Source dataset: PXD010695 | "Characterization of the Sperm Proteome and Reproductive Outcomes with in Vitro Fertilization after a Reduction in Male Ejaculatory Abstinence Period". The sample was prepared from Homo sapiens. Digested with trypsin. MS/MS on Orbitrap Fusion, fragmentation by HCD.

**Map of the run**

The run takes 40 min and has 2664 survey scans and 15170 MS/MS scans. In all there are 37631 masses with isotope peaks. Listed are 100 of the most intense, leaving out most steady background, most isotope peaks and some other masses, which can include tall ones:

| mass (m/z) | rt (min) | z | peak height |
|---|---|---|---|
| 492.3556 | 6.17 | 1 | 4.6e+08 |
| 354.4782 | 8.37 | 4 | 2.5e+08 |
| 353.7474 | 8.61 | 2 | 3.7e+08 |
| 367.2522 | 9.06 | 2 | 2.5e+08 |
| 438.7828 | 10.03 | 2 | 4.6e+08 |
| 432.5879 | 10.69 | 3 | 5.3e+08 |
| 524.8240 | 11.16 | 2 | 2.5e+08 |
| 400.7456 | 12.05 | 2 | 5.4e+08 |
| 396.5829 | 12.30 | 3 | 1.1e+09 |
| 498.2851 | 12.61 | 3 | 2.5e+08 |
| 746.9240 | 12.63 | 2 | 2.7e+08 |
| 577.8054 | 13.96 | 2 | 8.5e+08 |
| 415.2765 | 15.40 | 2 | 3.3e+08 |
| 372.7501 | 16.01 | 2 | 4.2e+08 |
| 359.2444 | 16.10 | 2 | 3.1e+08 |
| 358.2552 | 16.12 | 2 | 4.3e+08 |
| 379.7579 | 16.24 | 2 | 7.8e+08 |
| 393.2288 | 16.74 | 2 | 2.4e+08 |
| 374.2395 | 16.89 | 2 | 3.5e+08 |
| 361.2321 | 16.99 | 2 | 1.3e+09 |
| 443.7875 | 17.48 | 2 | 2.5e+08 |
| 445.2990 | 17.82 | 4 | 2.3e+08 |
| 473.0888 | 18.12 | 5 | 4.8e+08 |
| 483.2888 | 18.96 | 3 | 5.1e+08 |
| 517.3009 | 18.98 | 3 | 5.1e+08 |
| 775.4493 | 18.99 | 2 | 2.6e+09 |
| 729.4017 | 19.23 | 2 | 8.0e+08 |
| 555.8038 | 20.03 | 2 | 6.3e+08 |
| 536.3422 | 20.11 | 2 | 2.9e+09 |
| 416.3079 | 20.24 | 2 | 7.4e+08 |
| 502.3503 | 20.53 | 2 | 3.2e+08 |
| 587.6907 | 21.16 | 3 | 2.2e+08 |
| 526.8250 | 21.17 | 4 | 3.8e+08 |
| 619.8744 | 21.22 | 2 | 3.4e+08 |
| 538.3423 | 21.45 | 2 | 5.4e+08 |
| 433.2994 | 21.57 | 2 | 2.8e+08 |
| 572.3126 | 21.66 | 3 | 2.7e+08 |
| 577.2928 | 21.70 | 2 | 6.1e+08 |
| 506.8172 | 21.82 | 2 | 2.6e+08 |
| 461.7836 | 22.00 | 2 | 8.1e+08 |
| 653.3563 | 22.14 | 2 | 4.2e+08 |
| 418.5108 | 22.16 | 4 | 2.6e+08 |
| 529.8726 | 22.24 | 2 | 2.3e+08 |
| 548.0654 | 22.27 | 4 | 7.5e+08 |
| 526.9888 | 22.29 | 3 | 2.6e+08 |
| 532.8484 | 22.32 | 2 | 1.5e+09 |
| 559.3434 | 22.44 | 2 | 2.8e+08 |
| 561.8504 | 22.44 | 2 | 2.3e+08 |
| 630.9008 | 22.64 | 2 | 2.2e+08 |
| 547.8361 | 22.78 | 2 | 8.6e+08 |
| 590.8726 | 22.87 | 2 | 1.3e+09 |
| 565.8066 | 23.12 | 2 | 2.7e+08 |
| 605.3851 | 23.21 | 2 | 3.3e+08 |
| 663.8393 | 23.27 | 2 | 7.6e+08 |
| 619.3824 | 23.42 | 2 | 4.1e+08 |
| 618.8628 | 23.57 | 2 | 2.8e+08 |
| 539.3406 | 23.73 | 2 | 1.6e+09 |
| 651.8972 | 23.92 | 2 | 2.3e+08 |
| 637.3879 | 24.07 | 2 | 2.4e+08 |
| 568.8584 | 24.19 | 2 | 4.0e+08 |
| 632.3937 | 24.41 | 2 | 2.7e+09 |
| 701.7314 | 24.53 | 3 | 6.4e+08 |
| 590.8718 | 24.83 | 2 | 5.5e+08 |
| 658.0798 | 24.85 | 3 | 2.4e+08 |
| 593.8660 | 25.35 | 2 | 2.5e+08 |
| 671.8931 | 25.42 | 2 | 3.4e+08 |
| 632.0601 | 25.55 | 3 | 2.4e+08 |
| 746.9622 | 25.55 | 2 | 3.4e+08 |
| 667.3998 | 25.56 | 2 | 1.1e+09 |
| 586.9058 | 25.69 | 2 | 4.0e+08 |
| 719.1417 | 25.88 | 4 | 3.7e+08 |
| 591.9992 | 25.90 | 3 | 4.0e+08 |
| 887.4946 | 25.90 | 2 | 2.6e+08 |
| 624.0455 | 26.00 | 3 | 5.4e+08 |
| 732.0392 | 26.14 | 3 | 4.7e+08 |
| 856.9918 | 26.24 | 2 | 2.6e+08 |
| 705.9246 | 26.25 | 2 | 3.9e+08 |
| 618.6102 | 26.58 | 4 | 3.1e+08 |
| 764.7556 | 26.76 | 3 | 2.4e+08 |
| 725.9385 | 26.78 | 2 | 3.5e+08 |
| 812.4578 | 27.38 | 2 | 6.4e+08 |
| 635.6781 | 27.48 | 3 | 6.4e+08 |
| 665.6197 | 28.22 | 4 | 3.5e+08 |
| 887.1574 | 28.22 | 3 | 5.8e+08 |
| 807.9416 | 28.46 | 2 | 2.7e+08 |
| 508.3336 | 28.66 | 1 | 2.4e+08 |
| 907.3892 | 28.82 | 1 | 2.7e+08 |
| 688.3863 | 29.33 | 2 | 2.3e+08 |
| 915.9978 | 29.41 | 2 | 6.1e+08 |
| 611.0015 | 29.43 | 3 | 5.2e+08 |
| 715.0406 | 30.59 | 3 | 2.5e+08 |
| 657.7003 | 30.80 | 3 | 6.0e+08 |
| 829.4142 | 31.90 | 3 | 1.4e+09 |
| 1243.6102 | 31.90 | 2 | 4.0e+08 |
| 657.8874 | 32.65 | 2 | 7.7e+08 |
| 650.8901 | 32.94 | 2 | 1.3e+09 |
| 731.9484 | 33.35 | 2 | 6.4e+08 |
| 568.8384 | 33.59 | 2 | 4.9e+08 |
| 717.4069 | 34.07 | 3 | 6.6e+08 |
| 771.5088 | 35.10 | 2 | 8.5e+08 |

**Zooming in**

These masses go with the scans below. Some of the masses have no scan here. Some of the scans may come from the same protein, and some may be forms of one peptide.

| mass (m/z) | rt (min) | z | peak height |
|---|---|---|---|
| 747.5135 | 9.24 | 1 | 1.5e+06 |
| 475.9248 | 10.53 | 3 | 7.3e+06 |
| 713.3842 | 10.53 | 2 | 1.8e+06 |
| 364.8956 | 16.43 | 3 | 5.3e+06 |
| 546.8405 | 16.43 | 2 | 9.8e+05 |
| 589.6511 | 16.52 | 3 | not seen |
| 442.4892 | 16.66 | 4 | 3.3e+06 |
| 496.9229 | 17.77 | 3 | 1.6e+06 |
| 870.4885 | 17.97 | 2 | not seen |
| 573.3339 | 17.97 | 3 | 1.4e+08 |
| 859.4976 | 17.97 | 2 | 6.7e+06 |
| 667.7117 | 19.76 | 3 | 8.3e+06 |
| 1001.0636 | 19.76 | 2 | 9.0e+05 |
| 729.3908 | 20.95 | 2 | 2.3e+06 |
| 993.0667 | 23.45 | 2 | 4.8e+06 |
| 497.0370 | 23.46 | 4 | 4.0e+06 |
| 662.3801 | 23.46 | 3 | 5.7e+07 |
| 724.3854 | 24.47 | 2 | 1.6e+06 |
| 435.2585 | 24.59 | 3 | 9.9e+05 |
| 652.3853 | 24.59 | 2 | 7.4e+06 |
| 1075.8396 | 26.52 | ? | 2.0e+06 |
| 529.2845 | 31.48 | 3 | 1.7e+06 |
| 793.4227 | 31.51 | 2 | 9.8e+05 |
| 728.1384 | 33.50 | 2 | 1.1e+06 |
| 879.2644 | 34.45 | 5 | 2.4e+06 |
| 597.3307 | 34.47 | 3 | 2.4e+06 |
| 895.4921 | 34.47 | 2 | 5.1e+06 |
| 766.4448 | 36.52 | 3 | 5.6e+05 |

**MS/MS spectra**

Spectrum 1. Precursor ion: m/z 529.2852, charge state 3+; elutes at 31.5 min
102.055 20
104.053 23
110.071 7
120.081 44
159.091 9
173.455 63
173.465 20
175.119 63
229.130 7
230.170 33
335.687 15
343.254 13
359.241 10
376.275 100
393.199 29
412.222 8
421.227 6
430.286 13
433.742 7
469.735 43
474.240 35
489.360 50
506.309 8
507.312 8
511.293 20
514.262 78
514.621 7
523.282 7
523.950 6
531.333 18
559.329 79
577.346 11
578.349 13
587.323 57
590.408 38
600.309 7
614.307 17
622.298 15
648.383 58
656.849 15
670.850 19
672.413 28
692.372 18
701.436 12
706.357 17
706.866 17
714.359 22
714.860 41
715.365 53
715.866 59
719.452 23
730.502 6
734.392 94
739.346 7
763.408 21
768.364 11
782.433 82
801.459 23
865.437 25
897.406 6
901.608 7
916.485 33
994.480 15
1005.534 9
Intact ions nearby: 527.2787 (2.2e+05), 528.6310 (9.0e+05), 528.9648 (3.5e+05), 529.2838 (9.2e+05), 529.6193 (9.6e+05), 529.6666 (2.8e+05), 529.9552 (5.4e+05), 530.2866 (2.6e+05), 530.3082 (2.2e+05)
What it could be:
* [+229.1629]-ISEIEDAAFLAR + a sodium ion in place of a proton (+21.982 Da) (site open) (prob. 0.90)
Peak assignments:
102.055 → imm. E
120.081 → imm. F
175.119 → y1+
229.130 → y2-NH3+
230.170 → intact tag
343.254 → b1+
359.241 → y3+
393.199 → y7++
430.286 → b2+
506.309 → y4+
514.262 → y9++
523.282 → precursor-H2O+++
531.333 → a3+
559.329 → b3+
577.346 → y5+
622.298 → y11++
648.383 → y6+
672.413 → b4+
768.364 → y7-NH3+
801.459 → b5+
897.406 → y8-NH3+

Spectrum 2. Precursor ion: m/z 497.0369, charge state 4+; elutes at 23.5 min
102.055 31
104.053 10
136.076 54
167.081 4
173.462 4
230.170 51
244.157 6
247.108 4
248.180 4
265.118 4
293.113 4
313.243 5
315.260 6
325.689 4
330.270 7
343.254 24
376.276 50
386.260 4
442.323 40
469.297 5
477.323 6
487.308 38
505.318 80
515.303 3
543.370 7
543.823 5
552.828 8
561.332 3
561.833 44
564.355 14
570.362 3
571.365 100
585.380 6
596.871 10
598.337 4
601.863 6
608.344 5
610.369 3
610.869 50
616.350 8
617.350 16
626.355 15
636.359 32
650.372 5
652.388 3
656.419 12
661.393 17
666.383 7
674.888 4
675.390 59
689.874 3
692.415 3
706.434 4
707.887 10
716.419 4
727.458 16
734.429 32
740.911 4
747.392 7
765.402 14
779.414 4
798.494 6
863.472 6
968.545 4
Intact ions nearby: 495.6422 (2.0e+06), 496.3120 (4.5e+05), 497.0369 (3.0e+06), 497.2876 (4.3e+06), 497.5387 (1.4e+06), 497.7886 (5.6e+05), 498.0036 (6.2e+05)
What it could be:
* [+229.1629]-IVEYEK[+229.1629]EMEK[+229.1629] (prob. 0.99)
Peak assignments:
102.055 → imm. E
104.053 → imm. M
136.076 → imm. Y
230.170 → intact tag
244.157 → y2-H2O++
265.118 → internal-EY-CO
293.113 → internal-EY
315.260 → a1+
343.254 → b1+
376.276 → y1+
442.323 → b2+
487.308 → y2-H2O+
505.318 → y2+
543.370 → a3+
552.828 → y5-H2O++
561.833 → y5++
571.365 → b3+
598.337 → internal-EK[+229.1629]E-H2O
601.863 → b6-H2O++
610.869 → b6++
616.350 → internal-EK[+229.1629]E
617.350 → y6-H2O++
626.355 → y6++
636.359 → y3+
650.372 → internal-YEK[+229.1629]
666.383 → b7-H2O++
675.390 → b7++
706.434 → a4+
707.887 → y7++
716.419 → b4-H2O+
734.429 → b4+
740.911 → b8++
747.392 → y4-H2O+
765.402 → y4+
779.414 → internal-EYEK[+229.1629]
863.472 → b5+

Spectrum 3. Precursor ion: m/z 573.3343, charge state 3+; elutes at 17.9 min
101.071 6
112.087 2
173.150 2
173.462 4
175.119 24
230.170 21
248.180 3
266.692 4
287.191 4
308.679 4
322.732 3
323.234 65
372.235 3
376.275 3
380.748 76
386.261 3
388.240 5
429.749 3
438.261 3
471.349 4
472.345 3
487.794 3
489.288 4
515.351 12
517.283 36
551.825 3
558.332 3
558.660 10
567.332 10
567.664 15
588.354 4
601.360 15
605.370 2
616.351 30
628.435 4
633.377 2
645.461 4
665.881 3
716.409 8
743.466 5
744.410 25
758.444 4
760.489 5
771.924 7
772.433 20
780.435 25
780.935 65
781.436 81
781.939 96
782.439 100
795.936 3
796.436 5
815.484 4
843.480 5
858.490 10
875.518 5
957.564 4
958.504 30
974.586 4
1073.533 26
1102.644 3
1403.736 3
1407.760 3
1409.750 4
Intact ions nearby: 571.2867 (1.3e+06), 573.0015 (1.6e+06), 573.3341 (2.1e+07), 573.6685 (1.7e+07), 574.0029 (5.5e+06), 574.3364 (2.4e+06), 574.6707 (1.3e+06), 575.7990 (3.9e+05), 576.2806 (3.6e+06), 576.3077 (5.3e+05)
What it could be:
* [+229.1629]-GTEVQVDDIK[+229.1629]R (prob. 0.99)
Peak assignments:
101.071 → imm. Q
112.087 → imm. R-NH3
175.119 → y1+
230.170 → intact tag
266.692 → y2++
287.191 → b1+
323.234 → y3++
372.235 → y4-NH3++
380.748 → y4++
388.240 → b2+
429.749 → y5-NH3++
438.261 → y5++
471.349 → internal-IK[+229.1629]
487.794 → y6++
489.288 → a3+
515.351 → y2-NH3+
517.283 → b3+
551.825 → y7++
567.332 → precursor-H2O+++
567.664 → precursor-NH3+++
588.354 → a4+
601.360 → y8++
616.351 → b4+
628.435 → y3-NH3+
645.461 → y3+
665.881 → y9++
716.409 → y10++
743.466 → y4-NH3+
744.410 → b5+
760.489 → y4+
772.433 → b10++
815.484 → a6+
843.480 → b6+
858.490 → y5-NH3+
875.518 → y5+
957.564 → y6-NH3+
958.504 → b7+
974.586 → y6+
1073.533 → b8+
1102.644 → y7+

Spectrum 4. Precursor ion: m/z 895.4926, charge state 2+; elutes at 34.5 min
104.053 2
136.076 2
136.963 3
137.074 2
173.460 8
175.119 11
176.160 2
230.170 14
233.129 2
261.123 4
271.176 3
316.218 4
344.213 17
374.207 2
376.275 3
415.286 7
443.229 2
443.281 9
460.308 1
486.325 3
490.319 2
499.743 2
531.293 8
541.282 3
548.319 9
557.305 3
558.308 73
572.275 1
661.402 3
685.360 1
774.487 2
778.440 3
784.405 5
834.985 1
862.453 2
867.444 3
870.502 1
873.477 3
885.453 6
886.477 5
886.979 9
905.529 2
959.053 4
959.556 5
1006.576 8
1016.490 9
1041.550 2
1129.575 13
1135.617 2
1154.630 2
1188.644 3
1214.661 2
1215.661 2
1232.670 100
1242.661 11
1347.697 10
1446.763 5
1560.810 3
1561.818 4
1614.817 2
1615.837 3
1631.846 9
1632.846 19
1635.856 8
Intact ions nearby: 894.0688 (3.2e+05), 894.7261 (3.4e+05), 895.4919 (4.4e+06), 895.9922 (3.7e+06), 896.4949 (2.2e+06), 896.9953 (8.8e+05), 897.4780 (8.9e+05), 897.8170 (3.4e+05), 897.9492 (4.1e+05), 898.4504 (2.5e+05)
What it could be:
* [+229.1629]-NVDPETMLLPYLR (prob. 0.99)
Peak assignments:
104.053 → imm. M
136.076 → imm. Y
175.119 → y1+
230.170 → intact tag
233.129 → internal-PY-CO
261.123 → internal-PY
271.176 → y2-NH3+
316.218 → a1+
344.213 → b1+
374.207 → internal-LPY
415.286 → a2+
443.281 → b2+
531.293 → y4-NH3+
541.282 → b3-NH3+
548.319 → y4+
558.308 → b3+
572.275 → internal-PETML
661.402 → y5+
685.360 → internal-PETMLL
774.487 → y6+
784.405 → b5+
867.444 → b6-H2O+
885.453 → b6+
886.477 → precursor-H2O++
886.979 → precursor-NH3++
905.529 → y7+
1006.576 → y8+
1016.490 → b7+
1129.575 → b8+
1135.617 → y9+
1214.661 → y10-H2O+
1215.661 → y10-H2O+ isotope
1232.670 → y10+
1242.661 → b9+
1347.697 → y11+
1446.763 → y12+

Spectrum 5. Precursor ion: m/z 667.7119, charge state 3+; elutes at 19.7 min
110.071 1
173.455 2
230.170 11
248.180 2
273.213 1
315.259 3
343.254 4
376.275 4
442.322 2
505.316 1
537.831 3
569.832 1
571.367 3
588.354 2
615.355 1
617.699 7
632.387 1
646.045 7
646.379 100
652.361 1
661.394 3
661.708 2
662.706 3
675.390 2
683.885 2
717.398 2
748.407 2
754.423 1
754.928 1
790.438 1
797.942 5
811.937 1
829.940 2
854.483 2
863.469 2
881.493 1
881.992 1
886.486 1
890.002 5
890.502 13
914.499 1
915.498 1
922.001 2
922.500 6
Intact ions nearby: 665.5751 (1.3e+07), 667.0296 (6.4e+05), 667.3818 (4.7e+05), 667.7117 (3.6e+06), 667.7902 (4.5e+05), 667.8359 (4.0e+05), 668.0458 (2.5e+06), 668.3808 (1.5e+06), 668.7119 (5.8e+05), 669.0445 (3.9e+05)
Against scan 2, this peptide measures about 16.00 Da heavier. Recurring here: that scan's b1+, b2+, b3+, b5+, b7++, y1+ and y2+. Shifted by that mass, divided by the ion's charge: that scan's y3+ to 652.361, y5++ to 569.832.
What it could be:
* [+229.1629]-IVEYEK[+229.1629]EM[+15.9949]EK[+229.1629] (prob. 0.90)
Peak assignments:
230.170 → intact tag
315.259 → a1+
343.254 → b1+
376.275 → y1+
442.322 → b2+
505.316 → y2+
537.831 → y5-CH4SO++
569.832 → y5++
571.367 → b3+
588.354 → y3-CH4SO+
646.379 → precursor-CH4SO+++
652.361 → y3+
661.708 → precursor-H2O+++
675.390 → b7++
717.398 → y4-CH4SO+
797.942 → y9-CH4SO++
829.940 → y9++
863.469 → b5+

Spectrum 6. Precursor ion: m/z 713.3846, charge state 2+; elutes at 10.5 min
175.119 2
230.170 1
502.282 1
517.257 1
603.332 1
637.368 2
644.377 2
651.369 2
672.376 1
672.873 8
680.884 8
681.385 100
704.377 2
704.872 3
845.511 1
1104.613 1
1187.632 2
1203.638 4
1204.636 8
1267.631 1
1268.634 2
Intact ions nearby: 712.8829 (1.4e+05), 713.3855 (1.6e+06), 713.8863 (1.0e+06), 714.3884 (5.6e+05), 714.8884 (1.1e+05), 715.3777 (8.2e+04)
What it could be:
* [+229.1629]-EK[+229.1629]EQMM[+15.9949]R (prob. 0.85)
Peak assignments:
175.119 → y1+
230.170 → intact tag
517.257 → y4-CH4SO+
681.385 → precursor-CH4SO++
704.377 → precursor-H2O++
704.872 → precursor-NH3++
845.511 → b3+
1104.613 → b5+

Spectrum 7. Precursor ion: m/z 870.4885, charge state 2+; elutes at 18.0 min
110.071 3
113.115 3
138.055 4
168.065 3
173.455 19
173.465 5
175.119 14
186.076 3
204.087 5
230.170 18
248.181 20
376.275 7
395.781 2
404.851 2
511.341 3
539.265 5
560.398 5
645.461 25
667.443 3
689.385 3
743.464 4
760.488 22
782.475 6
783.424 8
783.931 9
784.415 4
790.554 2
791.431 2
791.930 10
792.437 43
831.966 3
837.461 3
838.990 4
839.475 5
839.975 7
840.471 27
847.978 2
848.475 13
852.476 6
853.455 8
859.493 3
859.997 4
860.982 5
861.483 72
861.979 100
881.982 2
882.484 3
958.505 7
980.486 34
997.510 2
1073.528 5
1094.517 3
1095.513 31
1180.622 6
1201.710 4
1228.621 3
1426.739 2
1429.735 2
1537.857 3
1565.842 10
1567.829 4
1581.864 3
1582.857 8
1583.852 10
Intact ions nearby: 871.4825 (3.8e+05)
What it could be:
* [+229.1629]-GTEVQVDDIK[+229.1629]R with a sodium ion in place of a proton (+21.982 Da); the site is not settled (prob. 0.25)
Peak assignments:
175.119 → y1+
230.170 → intact tag
539.265 → b3+
645.461 → y3+
743.464 → y4-NH3+
760.488 → y4+
783.424 → b10++
783.931 → b10++ isotope
861.483 → precursor-H2O++
861.979 → precursor-NH3++
980.486 → b7+
1095.513 → b8+
1201.710 → y8+
1537.857 → a10+
1565.842 → b10+

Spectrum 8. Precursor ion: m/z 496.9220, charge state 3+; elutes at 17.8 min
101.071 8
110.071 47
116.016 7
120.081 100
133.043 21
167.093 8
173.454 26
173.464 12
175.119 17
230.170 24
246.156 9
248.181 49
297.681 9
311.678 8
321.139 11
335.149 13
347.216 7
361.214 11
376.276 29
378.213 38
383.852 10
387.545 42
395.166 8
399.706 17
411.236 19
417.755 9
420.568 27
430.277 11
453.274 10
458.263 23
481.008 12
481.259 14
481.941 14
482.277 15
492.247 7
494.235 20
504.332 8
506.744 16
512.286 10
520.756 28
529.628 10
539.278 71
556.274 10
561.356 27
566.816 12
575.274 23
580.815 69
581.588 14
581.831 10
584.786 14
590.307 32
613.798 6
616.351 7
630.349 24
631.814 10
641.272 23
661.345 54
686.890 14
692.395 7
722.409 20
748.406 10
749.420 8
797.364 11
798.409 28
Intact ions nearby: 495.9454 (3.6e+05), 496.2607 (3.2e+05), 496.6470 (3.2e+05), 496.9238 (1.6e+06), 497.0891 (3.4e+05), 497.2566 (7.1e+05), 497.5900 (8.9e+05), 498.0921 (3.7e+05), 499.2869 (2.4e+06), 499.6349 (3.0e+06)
What it could be: unassigned

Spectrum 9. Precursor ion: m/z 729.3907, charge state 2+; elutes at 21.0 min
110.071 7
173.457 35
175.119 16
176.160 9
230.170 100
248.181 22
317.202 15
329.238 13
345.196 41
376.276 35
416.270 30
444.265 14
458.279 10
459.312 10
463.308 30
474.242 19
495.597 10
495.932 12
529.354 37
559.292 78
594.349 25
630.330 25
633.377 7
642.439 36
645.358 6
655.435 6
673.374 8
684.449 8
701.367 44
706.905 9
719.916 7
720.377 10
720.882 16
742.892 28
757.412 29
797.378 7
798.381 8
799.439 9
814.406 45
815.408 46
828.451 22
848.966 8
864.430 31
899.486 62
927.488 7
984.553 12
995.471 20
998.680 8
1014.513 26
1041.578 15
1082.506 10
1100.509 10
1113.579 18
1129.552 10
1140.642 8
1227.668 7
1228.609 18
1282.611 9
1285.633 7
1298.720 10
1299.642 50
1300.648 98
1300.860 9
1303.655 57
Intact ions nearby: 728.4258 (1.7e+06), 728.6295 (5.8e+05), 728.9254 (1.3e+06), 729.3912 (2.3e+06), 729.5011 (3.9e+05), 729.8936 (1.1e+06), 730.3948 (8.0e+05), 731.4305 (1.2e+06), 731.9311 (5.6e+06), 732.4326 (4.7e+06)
What it could be:
* [+229.1629]-DVDAAYMSK[+229.1629] (prob. 0.99)
Peak assignments:
230.170 → intact tag
317.202 → a1+
345.196 → b1+
376.276 → y1+
416.270 → a2+
444.265 → b2+
463.308 → y2+
559.292 → b3+
594.349 → y3+
630.330 → b4+
673.374 → a5+
701.367 → b5+
720.882 → precursor-NH3++
757.412 → y4+
828.451 → y5+
864.430 → b6+
899.486 → y6+
995.471 → b7+
1014.513 → y7+
1082.506 → b8+
1113.579 → y8+
Likely co-fragmented peptide: [+229.1629]-SVLIPPTETNR, charge 2, m/z 728.42; its peaks: y1+ 175.119, b3+ 529.354, b4+ 642.439, y7+ 814.406, y8+ 927.488

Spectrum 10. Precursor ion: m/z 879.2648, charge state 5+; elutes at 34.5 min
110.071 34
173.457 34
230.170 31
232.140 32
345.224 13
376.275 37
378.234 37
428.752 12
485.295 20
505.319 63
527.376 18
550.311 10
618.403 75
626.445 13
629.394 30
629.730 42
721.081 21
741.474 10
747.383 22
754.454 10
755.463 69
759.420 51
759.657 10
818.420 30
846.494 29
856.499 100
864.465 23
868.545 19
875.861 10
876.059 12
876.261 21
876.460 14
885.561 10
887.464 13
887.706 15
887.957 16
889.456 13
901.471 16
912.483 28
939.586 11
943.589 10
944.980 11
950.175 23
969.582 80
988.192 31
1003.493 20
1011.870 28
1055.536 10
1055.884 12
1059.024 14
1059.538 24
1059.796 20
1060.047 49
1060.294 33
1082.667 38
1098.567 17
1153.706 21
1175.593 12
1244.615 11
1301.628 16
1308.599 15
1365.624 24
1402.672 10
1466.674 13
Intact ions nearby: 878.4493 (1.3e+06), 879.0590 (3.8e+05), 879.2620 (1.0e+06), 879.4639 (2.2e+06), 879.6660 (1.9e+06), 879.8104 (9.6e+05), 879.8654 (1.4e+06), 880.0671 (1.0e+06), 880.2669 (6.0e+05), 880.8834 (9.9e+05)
What it could be:
* [+229.1629]-IFLQDIK[+229.1629]K[+229.1629]PDC[+57.0215]DDWESGLNAMEC[+57.0215]ALHLEK[+229.1629] (prob. 0.99)
Peak assignments:
110.071 → imm. H
230.170 → intact tag
376.275 → y1+
378.234 → y4++
505.319 → y2+
550.311 → y7++
618.403 → y3+
629.394 → b10+++
629.730 → b10+++ isotope
721.081 → b12+++
755.463 → y4+
759.420 → b13+++
846.494 → b5+
864.465 → b15+++
868.545 → y5+
875.861 → precursor-NH3^5
876.059 → precursor-NH3^5 isotope
876.261 → precursor-NH3^5 2nd isotope
876.460 → precursor-NH3^5 3rd isotope
912.483 → b17+++
939.586 → y6+
943.589 → b10++
950.175 → b18+++
988.192 → b19+++
1011.870 → b20+++
1059.024 → y16++
1098.567 → b22+++
1175.593 → b24+++

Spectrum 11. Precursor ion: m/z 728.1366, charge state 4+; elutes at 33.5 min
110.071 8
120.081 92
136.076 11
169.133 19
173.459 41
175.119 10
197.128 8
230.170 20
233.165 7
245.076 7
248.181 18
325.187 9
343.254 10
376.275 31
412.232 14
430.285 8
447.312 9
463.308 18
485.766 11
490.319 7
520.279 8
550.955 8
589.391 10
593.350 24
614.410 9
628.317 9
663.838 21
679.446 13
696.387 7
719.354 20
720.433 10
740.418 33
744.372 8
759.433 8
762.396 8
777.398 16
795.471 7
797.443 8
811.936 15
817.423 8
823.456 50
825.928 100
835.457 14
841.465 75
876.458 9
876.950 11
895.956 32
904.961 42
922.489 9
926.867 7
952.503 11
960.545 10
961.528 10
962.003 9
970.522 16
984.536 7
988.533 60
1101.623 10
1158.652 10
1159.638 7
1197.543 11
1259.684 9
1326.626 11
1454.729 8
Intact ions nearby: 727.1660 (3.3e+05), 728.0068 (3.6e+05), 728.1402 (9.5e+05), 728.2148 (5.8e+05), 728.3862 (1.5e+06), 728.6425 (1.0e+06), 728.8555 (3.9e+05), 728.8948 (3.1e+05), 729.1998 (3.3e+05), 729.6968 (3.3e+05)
What it could be:
* [+229.1629]-ISYFTFIGTPVQATN[+0.9840]MNDFK[+229.1629]R (prob. 0.80)
* [+229.1629]-ISYFTFIGTPVQATNMN[+0.9840]DFK[+229.1629]R (prob. 0.10)
The peaks do not settle the modification site.
Peak assignments for the leading candidate:
120.081 → imm. F
136.076 → imm. Y
169.133 → internal-PV-CO
175.119 → y1+
197.128 → internal-PV
230.170 → intact tag
325.187 → internal-PVQ
343.254 → b1+
430.285 → b2+
520.279 → y6++
550.955 → y12+++
593.350 → b3+
628.317 → y8++
663.838 → y9++
679.446 → y3+
719.354 → y10-NH3++
740.418 → b4+
777.398 → y11++
817.423 → y12-NH3++
823.456 → b5-H2O+
825.928 → y12++
841.465 → b5+
876.458 → y13++
895.956 → y14-H2O++
904.961 → y14++
952.503 → y15-H2O++
960.545 → a6+
970.522 → b6-H2O+
988.533 → b6+
1101.623 → b7+
1158.652 → b8+
1259.684 → b9+
1454.729 → y10+

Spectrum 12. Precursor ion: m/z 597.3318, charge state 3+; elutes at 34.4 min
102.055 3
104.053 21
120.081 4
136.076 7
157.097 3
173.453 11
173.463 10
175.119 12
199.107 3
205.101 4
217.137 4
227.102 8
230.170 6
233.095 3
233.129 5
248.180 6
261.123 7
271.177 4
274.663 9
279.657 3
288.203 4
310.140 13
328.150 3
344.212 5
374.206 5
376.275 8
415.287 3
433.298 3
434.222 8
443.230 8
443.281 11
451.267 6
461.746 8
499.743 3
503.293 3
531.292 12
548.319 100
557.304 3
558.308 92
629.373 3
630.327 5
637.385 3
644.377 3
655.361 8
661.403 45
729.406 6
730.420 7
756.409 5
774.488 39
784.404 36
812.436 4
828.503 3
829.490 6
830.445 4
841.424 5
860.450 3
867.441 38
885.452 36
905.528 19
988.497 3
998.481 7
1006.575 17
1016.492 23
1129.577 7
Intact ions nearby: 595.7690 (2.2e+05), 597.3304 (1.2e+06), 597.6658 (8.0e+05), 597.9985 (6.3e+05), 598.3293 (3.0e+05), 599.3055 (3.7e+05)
Same neutral mass as scan 4, at another charge and at about the same time. Shared peaks include scan 4's b7+, b8+, y1+, y4+, y5+, y6+, y7+ and y8+.
What it could be:
* [+229.1629]-NVDPETMLLPYLR (prob. 0.99)
Peak assignments:
102.055 → imm. E
104.053 → imm. M
136.076 → imm. Y
175.119 → y1+
199.107 → internal-PE-CO
205.101 → internal-TM-CO
227.102 → internal-PE
230.170 → intact tag
233.095 → internal-TM
233.129 → internal-PY-CO
261.123 → internal-PY
271.177 → y2-NH3+
274.663 → y4++
288.203 → y2+
310.140 → internal-PET-H2O
328.150 → internal-PET
344.212 → b1+
374.206 → internal-LPY
415.287 → a2+
443.281 → b2+
451.267 → y3+
531.292 → y4-NH3+
548.319 → y4+
558.308 → b3+
644.377 → y5-NH3+
655.361 → b4+
661.403 → y5+
756.409 → a5+
774.488 → y6+
784.404 → b5+
867.441 → b6-H2O+
885.452 → b6+
905.528 → y7+
988.497 → a7+
998.481 → b7-H2O+
1006.575 → y8+
1016.492 → b7+
1129.577 → b8+

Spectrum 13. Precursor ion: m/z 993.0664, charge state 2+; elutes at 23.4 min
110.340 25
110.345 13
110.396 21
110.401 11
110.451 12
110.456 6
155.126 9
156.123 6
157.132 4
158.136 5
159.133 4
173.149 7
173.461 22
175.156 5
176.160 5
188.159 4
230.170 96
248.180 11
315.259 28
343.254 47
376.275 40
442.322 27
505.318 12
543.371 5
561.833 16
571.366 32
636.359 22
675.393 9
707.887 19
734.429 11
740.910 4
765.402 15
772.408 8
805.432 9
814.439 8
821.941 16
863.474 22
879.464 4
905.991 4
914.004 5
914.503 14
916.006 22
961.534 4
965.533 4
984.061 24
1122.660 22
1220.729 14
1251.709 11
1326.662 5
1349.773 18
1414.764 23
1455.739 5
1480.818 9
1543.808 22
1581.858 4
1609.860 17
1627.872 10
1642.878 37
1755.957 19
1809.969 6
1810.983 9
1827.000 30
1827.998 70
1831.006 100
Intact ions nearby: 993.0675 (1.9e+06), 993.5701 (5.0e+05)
Same neutral mass as scan 2, at another charge and at about the same time. Shared peaks include scan 2's b7++, b8++, y1+, y2+, y3+, y4+, y5++ and y7++.
What it could be:
* [+229.1629]-IVEYEK[+229.1629]EMEK[+229.1629] (prob. 0.99)
Peak assignments:
230.170 → intact tag
315.259 → a1+
343.254 → b1+
376.275 → y1+
442.322 → b2+
505.318 → y2+
543.371 → a3+
561.833 → y5++
571.366 → b3+
636.359 → y3+
675.393 → b7++
707.887 → y7++
734.429 → b4+
740.910 → b8++
765.402 → y4+
772.408 → y8++
805.432 → b9++
821.941 → y9++
863.474 → b5+
984.061 → precursor-H2O++
1122.660 → y5+
1220.729 → b6+
1251.709 → y6+
1349.773 → b7+
1414.764 → y7+
1480.818 → b8+
1543.808 → y8+
1581.858 → a9+
1609.860 → b9+
1642.878 → y9+

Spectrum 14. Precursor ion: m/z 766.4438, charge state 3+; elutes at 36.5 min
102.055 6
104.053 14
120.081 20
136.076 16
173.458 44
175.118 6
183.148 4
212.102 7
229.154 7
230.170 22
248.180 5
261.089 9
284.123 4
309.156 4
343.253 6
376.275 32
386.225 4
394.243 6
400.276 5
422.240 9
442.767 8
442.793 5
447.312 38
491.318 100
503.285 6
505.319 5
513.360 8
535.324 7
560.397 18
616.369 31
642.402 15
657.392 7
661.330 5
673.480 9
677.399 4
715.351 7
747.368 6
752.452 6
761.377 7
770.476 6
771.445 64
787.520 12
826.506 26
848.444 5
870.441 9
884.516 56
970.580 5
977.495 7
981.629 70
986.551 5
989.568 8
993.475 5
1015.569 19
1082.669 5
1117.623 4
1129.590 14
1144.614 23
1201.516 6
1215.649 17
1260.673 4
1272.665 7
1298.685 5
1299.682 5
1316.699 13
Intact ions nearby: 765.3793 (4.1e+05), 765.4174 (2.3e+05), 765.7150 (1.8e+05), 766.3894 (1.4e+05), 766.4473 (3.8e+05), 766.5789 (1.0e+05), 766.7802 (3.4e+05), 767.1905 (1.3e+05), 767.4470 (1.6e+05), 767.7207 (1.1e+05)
What it could be:
* [+229.1629]-AVLEELMEATPPNLLAK[+229.1629] (prob. 0.99)
Peak assignments:
102.055 → imm. E
104.053 → imm. M
212.102 → internal-PN
230.170 → intact tag
261.089 → internal-ME
309.156 → internal-PPN
376.275 → y1+
400.276 → b2+
422.240 → internal-PPNL
442.793 → y6++
447.312 → y2+
491.318 → y7++
513.360 → b3+
535.324 → internal-PPNLL
560.397 → y3+
642.402 → b4+
673.480 → y4+
771.445 → b5+
787.520 → y5+
981.629 → y7+
1015.569 → b7+
1082.669 → y8+
1144.614 → b8+
1215.649 → b9+
1298.685 → b10-H2O+
1299.682 → b10-H2O+ isotope
1316.699 → b10+

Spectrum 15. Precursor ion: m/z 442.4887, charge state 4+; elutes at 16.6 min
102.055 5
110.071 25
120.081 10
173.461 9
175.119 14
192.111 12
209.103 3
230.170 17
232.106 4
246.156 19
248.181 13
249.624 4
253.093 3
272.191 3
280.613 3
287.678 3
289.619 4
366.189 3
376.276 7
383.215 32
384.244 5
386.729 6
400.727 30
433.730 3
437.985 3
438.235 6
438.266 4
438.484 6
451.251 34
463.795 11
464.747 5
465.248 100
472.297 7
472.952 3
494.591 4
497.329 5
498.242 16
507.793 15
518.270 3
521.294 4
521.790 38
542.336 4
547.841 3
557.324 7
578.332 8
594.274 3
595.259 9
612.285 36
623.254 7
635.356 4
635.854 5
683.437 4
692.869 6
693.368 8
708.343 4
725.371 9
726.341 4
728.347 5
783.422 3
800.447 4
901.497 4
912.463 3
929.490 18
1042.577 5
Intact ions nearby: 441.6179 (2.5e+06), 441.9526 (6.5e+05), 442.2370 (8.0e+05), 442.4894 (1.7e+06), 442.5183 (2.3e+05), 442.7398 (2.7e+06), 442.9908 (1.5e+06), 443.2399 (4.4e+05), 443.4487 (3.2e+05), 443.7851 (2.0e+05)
What it could be:
* [+229.1629]-RTSPEELLNDHAR (prob. 0.99)
Peak assignments:
102.055 → imm. E
110.071 → imm. H
175.119 → y1+
192.111 → y3++
209.103 → internal-HA
230.170 → intact tag
246.156 → y2+
249.624 → y4++
253.093 → internal-DH
287.678 → b3++
383.215 → y3+
400.727 → b5++
437.985 → precursor-H2O++++
438.235 → precursor-NH3++++
438.484 → precursor-NH3++++ isotope
465.248 → b6++
498.242 → y4+
521.790 → b7++
557.324 → b3-NH3+
578.332 → b8++
594.274 → y5-H2O+
595.259 → y5-NH3+
612.285 → y5+
635.356 → b9++
635.854 → b9++ isotope
692.869 → b10++
693.368 → b10++ isotope
708.343 → y6-NH3+
725.371 → y6+
783.422 → b5-NH3+
800.447 → b5+
901.497 → a6+
912.463 → b6-NH3+
929.490 → b6+
1042.577 → b7+

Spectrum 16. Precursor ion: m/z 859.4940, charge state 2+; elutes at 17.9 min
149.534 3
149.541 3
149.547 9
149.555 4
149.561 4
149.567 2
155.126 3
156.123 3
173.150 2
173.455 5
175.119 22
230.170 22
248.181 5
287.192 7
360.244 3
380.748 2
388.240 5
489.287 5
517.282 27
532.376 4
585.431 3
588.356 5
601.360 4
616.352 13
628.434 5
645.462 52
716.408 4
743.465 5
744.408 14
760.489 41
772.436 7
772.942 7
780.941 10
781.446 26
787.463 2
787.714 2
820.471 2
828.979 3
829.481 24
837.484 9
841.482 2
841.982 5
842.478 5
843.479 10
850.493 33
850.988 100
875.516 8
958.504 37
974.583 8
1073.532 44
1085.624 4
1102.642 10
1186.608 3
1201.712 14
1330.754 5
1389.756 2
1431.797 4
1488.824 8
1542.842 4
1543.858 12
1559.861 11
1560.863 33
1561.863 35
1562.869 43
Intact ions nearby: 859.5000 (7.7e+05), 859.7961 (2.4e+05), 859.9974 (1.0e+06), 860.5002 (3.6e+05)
Same neutral mass as scan 3, in a different charge state and at about the same time. Shared peaks include scan 3's y1+, y3+, y4+, y5+, y6+, y7+, y8++ and y10++.
What it could be:
* [+229.1629]-GTEVQVDDIK[+229.1629]R (prob. 0.99)
Peak assignments:
175.119 → y1+
230.170 → intact tag
287.192 → b1+
360.244 → a2+
388.240 → b2+
489.287 → a3+
517.282 → b3+
532.376 → y2+
588.356 → a4+
601.360 → y8++
616.352 → b4+
628.434 → y3-NH3+
645.462 → y3+
716.408 → y10++
743.465 → y4-NH3+
744.408 → b5+
760.489 → y4+
772.436 → b10++
772.942 → b10++ isotope
843.479 → b6+
850.493 → precursor-H2O++
850.988 → precursor-NH3++
875.516 → y5+
958.504 → b7+
974.583 → y6+
1073.532 → b8+
1085.624 → y7-NH3+
1102.642 → y7+
1186.608 → b9+
1201.712 → y8+
1330.754 → y9+
1431.797 → y10+

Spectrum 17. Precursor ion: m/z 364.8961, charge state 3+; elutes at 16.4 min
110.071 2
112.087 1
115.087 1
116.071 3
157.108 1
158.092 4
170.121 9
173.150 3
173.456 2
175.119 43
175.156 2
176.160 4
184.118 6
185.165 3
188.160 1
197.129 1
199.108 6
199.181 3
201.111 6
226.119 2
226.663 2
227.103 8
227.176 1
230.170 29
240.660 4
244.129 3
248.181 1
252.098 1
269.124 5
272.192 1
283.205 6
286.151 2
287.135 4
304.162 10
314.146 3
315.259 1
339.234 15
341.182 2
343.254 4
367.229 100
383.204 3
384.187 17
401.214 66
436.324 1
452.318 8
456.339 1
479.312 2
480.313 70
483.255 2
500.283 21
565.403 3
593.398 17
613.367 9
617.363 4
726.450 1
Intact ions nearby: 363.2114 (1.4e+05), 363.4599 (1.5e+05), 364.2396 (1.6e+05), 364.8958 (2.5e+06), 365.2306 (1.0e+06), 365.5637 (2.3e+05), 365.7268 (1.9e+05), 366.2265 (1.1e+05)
What it could be:
* [+229.1629]-HLLVPER (prob. 0.99)
Peak assignments:
110.071 → imm. H
112.087 → imm. R-NH3
157.108 → y1-H2O+
158.092 → y1-NH3+
175.119 → y1+
184.118 → b1++
197.129 → internal-VP
199.108 → internal-PE-CO
199.181 → internal-LL-CO
201.111 → y3++
227.103 → internal-PE
227.176 → internal-LL
230.170 → intact tag
240.660 → b2++
286.151 → y2-H2O+
287.135 → y2-NH3+
304.162 → y2+
339.234 → a1+
367.229 → b1+
383.204 → y3-H2O+
384.187 → y3-NH3+
401.214 → y3+
452.318 → a2+
480.313 → b2+
483.255 → y4-NH3+
500.283 → y4+
565.403 → a3+
593.398 → b3+
613.367 → y5+
726.450 → y6+

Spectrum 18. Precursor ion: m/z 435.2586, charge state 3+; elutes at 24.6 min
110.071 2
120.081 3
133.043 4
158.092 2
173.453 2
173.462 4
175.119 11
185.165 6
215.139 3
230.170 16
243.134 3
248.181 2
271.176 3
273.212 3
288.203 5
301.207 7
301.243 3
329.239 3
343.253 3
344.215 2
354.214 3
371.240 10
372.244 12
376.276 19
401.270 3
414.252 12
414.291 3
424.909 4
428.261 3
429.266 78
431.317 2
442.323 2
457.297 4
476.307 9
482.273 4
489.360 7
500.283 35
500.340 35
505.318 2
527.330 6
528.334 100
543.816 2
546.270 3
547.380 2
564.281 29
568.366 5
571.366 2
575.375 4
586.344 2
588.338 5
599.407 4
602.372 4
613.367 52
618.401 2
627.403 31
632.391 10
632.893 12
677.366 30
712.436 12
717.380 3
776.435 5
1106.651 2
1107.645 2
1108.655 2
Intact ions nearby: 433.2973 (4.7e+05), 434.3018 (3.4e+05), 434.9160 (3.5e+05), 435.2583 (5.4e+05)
What it could be:
* [+229.1629]-AAGVVLEM[+15.9949]IR (prob. 0.99)
Peak assignments:
158.092 → y1-NH3+
175.119 → y1+
215.139 → internal-LE-CO
230.170 → intact tag
243.134 → internal-LE
271.176 → y2-NH3+
273.212 → a1+
288.203 → y2+
301.207 → b1+
371.240 → y3-CH4SO+
372.244 → b2+
401.270 → a3+
429.266 → b3+
500.283 → y4-CH4SO+
500.340 → a4+
528.334 → b4+
546.270 → y4-H2O+
564.281 → y4+
599.407 → a5+
613.367 → y5-CH4SO+
627.403 → b5+
677.366 → y5+
712.436 → y6-CH4SO+
776.435 → y6+

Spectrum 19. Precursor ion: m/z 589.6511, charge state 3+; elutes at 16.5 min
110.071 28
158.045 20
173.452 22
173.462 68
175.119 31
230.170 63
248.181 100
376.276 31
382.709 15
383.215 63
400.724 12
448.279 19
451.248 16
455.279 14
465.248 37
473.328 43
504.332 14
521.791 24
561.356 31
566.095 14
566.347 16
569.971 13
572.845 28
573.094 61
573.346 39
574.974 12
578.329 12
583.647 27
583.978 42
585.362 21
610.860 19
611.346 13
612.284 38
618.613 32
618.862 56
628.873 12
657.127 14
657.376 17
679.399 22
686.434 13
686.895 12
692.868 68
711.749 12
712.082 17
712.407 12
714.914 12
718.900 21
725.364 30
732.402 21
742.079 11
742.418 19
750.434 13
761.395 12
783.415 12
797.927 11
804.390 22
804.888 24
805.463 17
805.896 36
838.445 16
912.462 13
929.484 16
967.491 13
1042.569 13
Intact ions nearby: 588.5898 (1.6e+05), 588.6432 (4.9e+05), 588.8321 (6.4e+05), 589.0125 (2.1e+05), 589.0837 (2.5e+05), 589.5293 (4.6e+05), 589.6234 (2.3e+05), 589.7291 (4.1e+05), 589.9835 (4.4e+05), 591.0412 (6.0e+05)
Same neutral mass as scan 15, in a different charge state and at about the same time. Recurring here: that scan's b7+, b7++, b8++, b10++, y1+, y3+, y5+ and y6+.
What it could be:
* [+229.1629]-RTSPEELLNDHAR (prob. 0.99)
Peak assignments:
110.071 → imm. H
175.119 → y1+
230.170 → intact tag
383.215 → y3+
400.724 → b5++
465.248 → b6++
521.791 → b7++
578.329 → b8++
583.647 → precursor-H2O+++
583.978 → precursor-NH3+++
612.284 → y5+
692.868 → b10++
725.364 → y6+
761.395 → b11++
783.415 → b5-NH3+
838.445 → y7+
912.462 → b6-NH3+
929.484 → b6+
967.491 → y8+
1042.569 → b7+

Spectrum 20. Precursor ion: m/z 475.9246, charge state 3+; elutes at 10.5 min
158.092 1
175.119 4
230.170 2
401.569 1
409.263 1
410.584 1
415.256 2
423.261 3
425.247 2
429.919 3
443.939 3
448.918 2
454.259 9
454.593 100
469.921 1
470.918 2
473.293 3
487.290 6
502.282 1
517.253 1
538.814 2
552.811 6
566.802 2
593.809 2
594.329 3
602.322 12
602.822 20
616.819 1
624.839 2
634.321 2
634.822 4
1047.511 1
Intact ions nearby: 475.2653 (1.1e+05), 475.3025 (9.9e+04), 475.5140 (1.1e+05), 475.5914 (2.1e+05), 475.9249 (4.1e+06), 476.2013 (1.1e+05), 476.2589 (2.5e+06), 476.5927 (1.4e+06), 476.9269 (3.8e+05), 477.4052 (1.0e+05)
What it could be:
* [+229.1629]-EK[+229.1629]EQMM[+15.9949]R (prob. 0.80)
* [+229.1629]-EK[+229.1629]EQM[+15.9949]MR (prob. 0.10)
The peaks do not settle the modification site.
Peak assignments for the leading candidate:
158.092 → y1-NH3+
175.119 → y1+
230.170 → intact tag
423.261 → b3++
454.593 → precursor-CH4SO+++
469.921 → precursor-H2O+++
487.290 → b4++
517.253 → y4-CH4SO+
552.811 → b5++

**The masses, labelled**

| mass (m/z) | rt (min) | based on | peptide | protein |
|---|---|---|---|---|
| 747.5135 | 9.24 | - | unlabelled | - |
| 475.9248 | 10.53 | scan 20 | [+229.1629]-EK[+229.1629]EQMM[+15.9949]R (site uncertain) | EZR |
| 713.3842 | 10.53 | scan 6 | [+229.1629]-EK[+229.1629]EQMM[+15.9949]R | EZR |
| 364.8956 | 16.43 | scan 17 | [+229.1629]-HLLVPER | NUP214 |
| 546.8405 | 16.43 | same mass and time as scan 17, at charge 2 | [+229.1629]-HLLVPER | NUP214 |
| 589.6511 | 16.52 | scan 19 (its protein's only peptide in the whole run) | [+229.1629]-RTSPEELLNDHAR | SPANXA1 (or a close relative) (rests on one peptide) |
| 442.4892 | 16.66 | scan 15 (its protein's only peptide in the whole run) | [+229.1629]-RTSPEELLNDHAR | SPANXA1 (or a close relative) (rests on one peptide) |
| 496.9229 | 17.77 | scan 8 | unlabelled | - |
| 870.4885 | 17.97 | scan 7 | [+229.1629]-GTEVQVDDIK[+229.1629]R, carrying a sodium ion in place of a proton (+21.982 Da) at an undetermined site (only a guess) | RUVBL2, if the peptide is right |
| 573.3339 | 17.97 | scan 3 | [+229.1629]-GTEVQVDDIK[+229.1629]R | RUVBL2 |
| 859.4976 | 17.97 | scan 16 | [+229.1629]-GTEVQVDDIK[+229.1629]R | RUVBL2 |
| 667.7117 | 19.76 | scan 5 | [+229.1629]-IVEYEK[+229.1629]EM[+15.9949]EK[+229.1629] | ATP5PD |
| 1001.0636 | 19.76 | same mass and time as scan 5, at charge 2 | [+229.1629]-IVEYEK[+229.1629]EM[+15.9949]EK[+229.1629] | ATP5PD |
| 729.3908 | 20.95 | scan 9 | [+229.1629]-DVDAAYMSK[+229.1629] | KRT7 (or a close relative) |
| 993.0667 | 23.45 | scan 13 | [+229.1629]-IVEYEK[+229.1629]EMEK[+229.1629] | ATP5PD |
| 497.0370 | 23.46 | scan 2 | [+229.1629]-IVEYEK[+229.1629]EMEK[+229.1629] | ATP5PD |
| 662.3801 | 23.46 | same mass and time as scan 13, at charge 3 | [+229.1629]-IVEYEK[+229.1629]EMEK[+229.1629] | ATP5PD |
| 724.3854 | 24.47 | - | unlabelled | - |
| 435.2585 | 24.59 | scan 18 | [+229.1629]-AAGVVLEM[+15.9949]IR | RUVBL2 |
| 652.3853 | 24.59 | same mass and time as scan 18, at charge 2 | [+229.1629]-AAGVVLEM[+15.9949]IR | RUVBL2 |
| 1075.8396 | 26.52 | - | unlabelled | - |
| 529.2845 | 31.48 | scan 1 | [+229.1629]-ISEIEDAAFLAR, carrying a sodium ion in place of a proton (+21.982 Da) at an undetermined site | ERLIN1 (or a close relative) |
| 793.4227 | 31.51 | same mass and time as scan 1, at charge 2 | [+229.1629]-ISEIEDAAFLAR plus a sodium ion in place of a proton (+21.982 Da), site not determined | ERLIN1 (or a close relative) |
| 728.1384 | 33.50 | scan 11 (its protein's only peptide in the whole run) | [+229.1629]-ISYFTFIGTPVQATN[+0.9840]MNDFK[+229.1629]R (site uncertain) | TXNL1 (rests on one peptide) |
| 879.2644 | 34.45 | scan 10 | [+229.1629]-IFLQDIK[+229.1629]K[+229.1629]PDC[+57.0215]DDWESGLNAMEC[+57.0215]ALHLEK[+229.1629] | FTH1 |
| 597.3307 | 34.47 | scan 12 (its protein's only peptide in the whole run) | [+229.1629]-NVDPETMLLPYLR | AOX1 (rests on one peptide) |
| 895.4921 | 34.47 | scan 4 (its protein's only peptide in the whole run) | [+229.1629]-NVDPETMLLPYLR | AOX1 (rests on one peptide) |
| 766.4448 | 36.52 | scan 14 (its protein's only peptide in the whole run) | [+229.1629]-AVLEELMEATPPNLLAK[+229.1629] | SMG1 (rests on one peptide) |

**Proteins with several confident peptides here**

- Scans 3, 16 and 18: 2 peptides of RuvB-like 2 (RUVBL2, Q9Y230). These scans cover residues 55-64 and 418-428 of its 463 residues. Scan 7 may belong here too.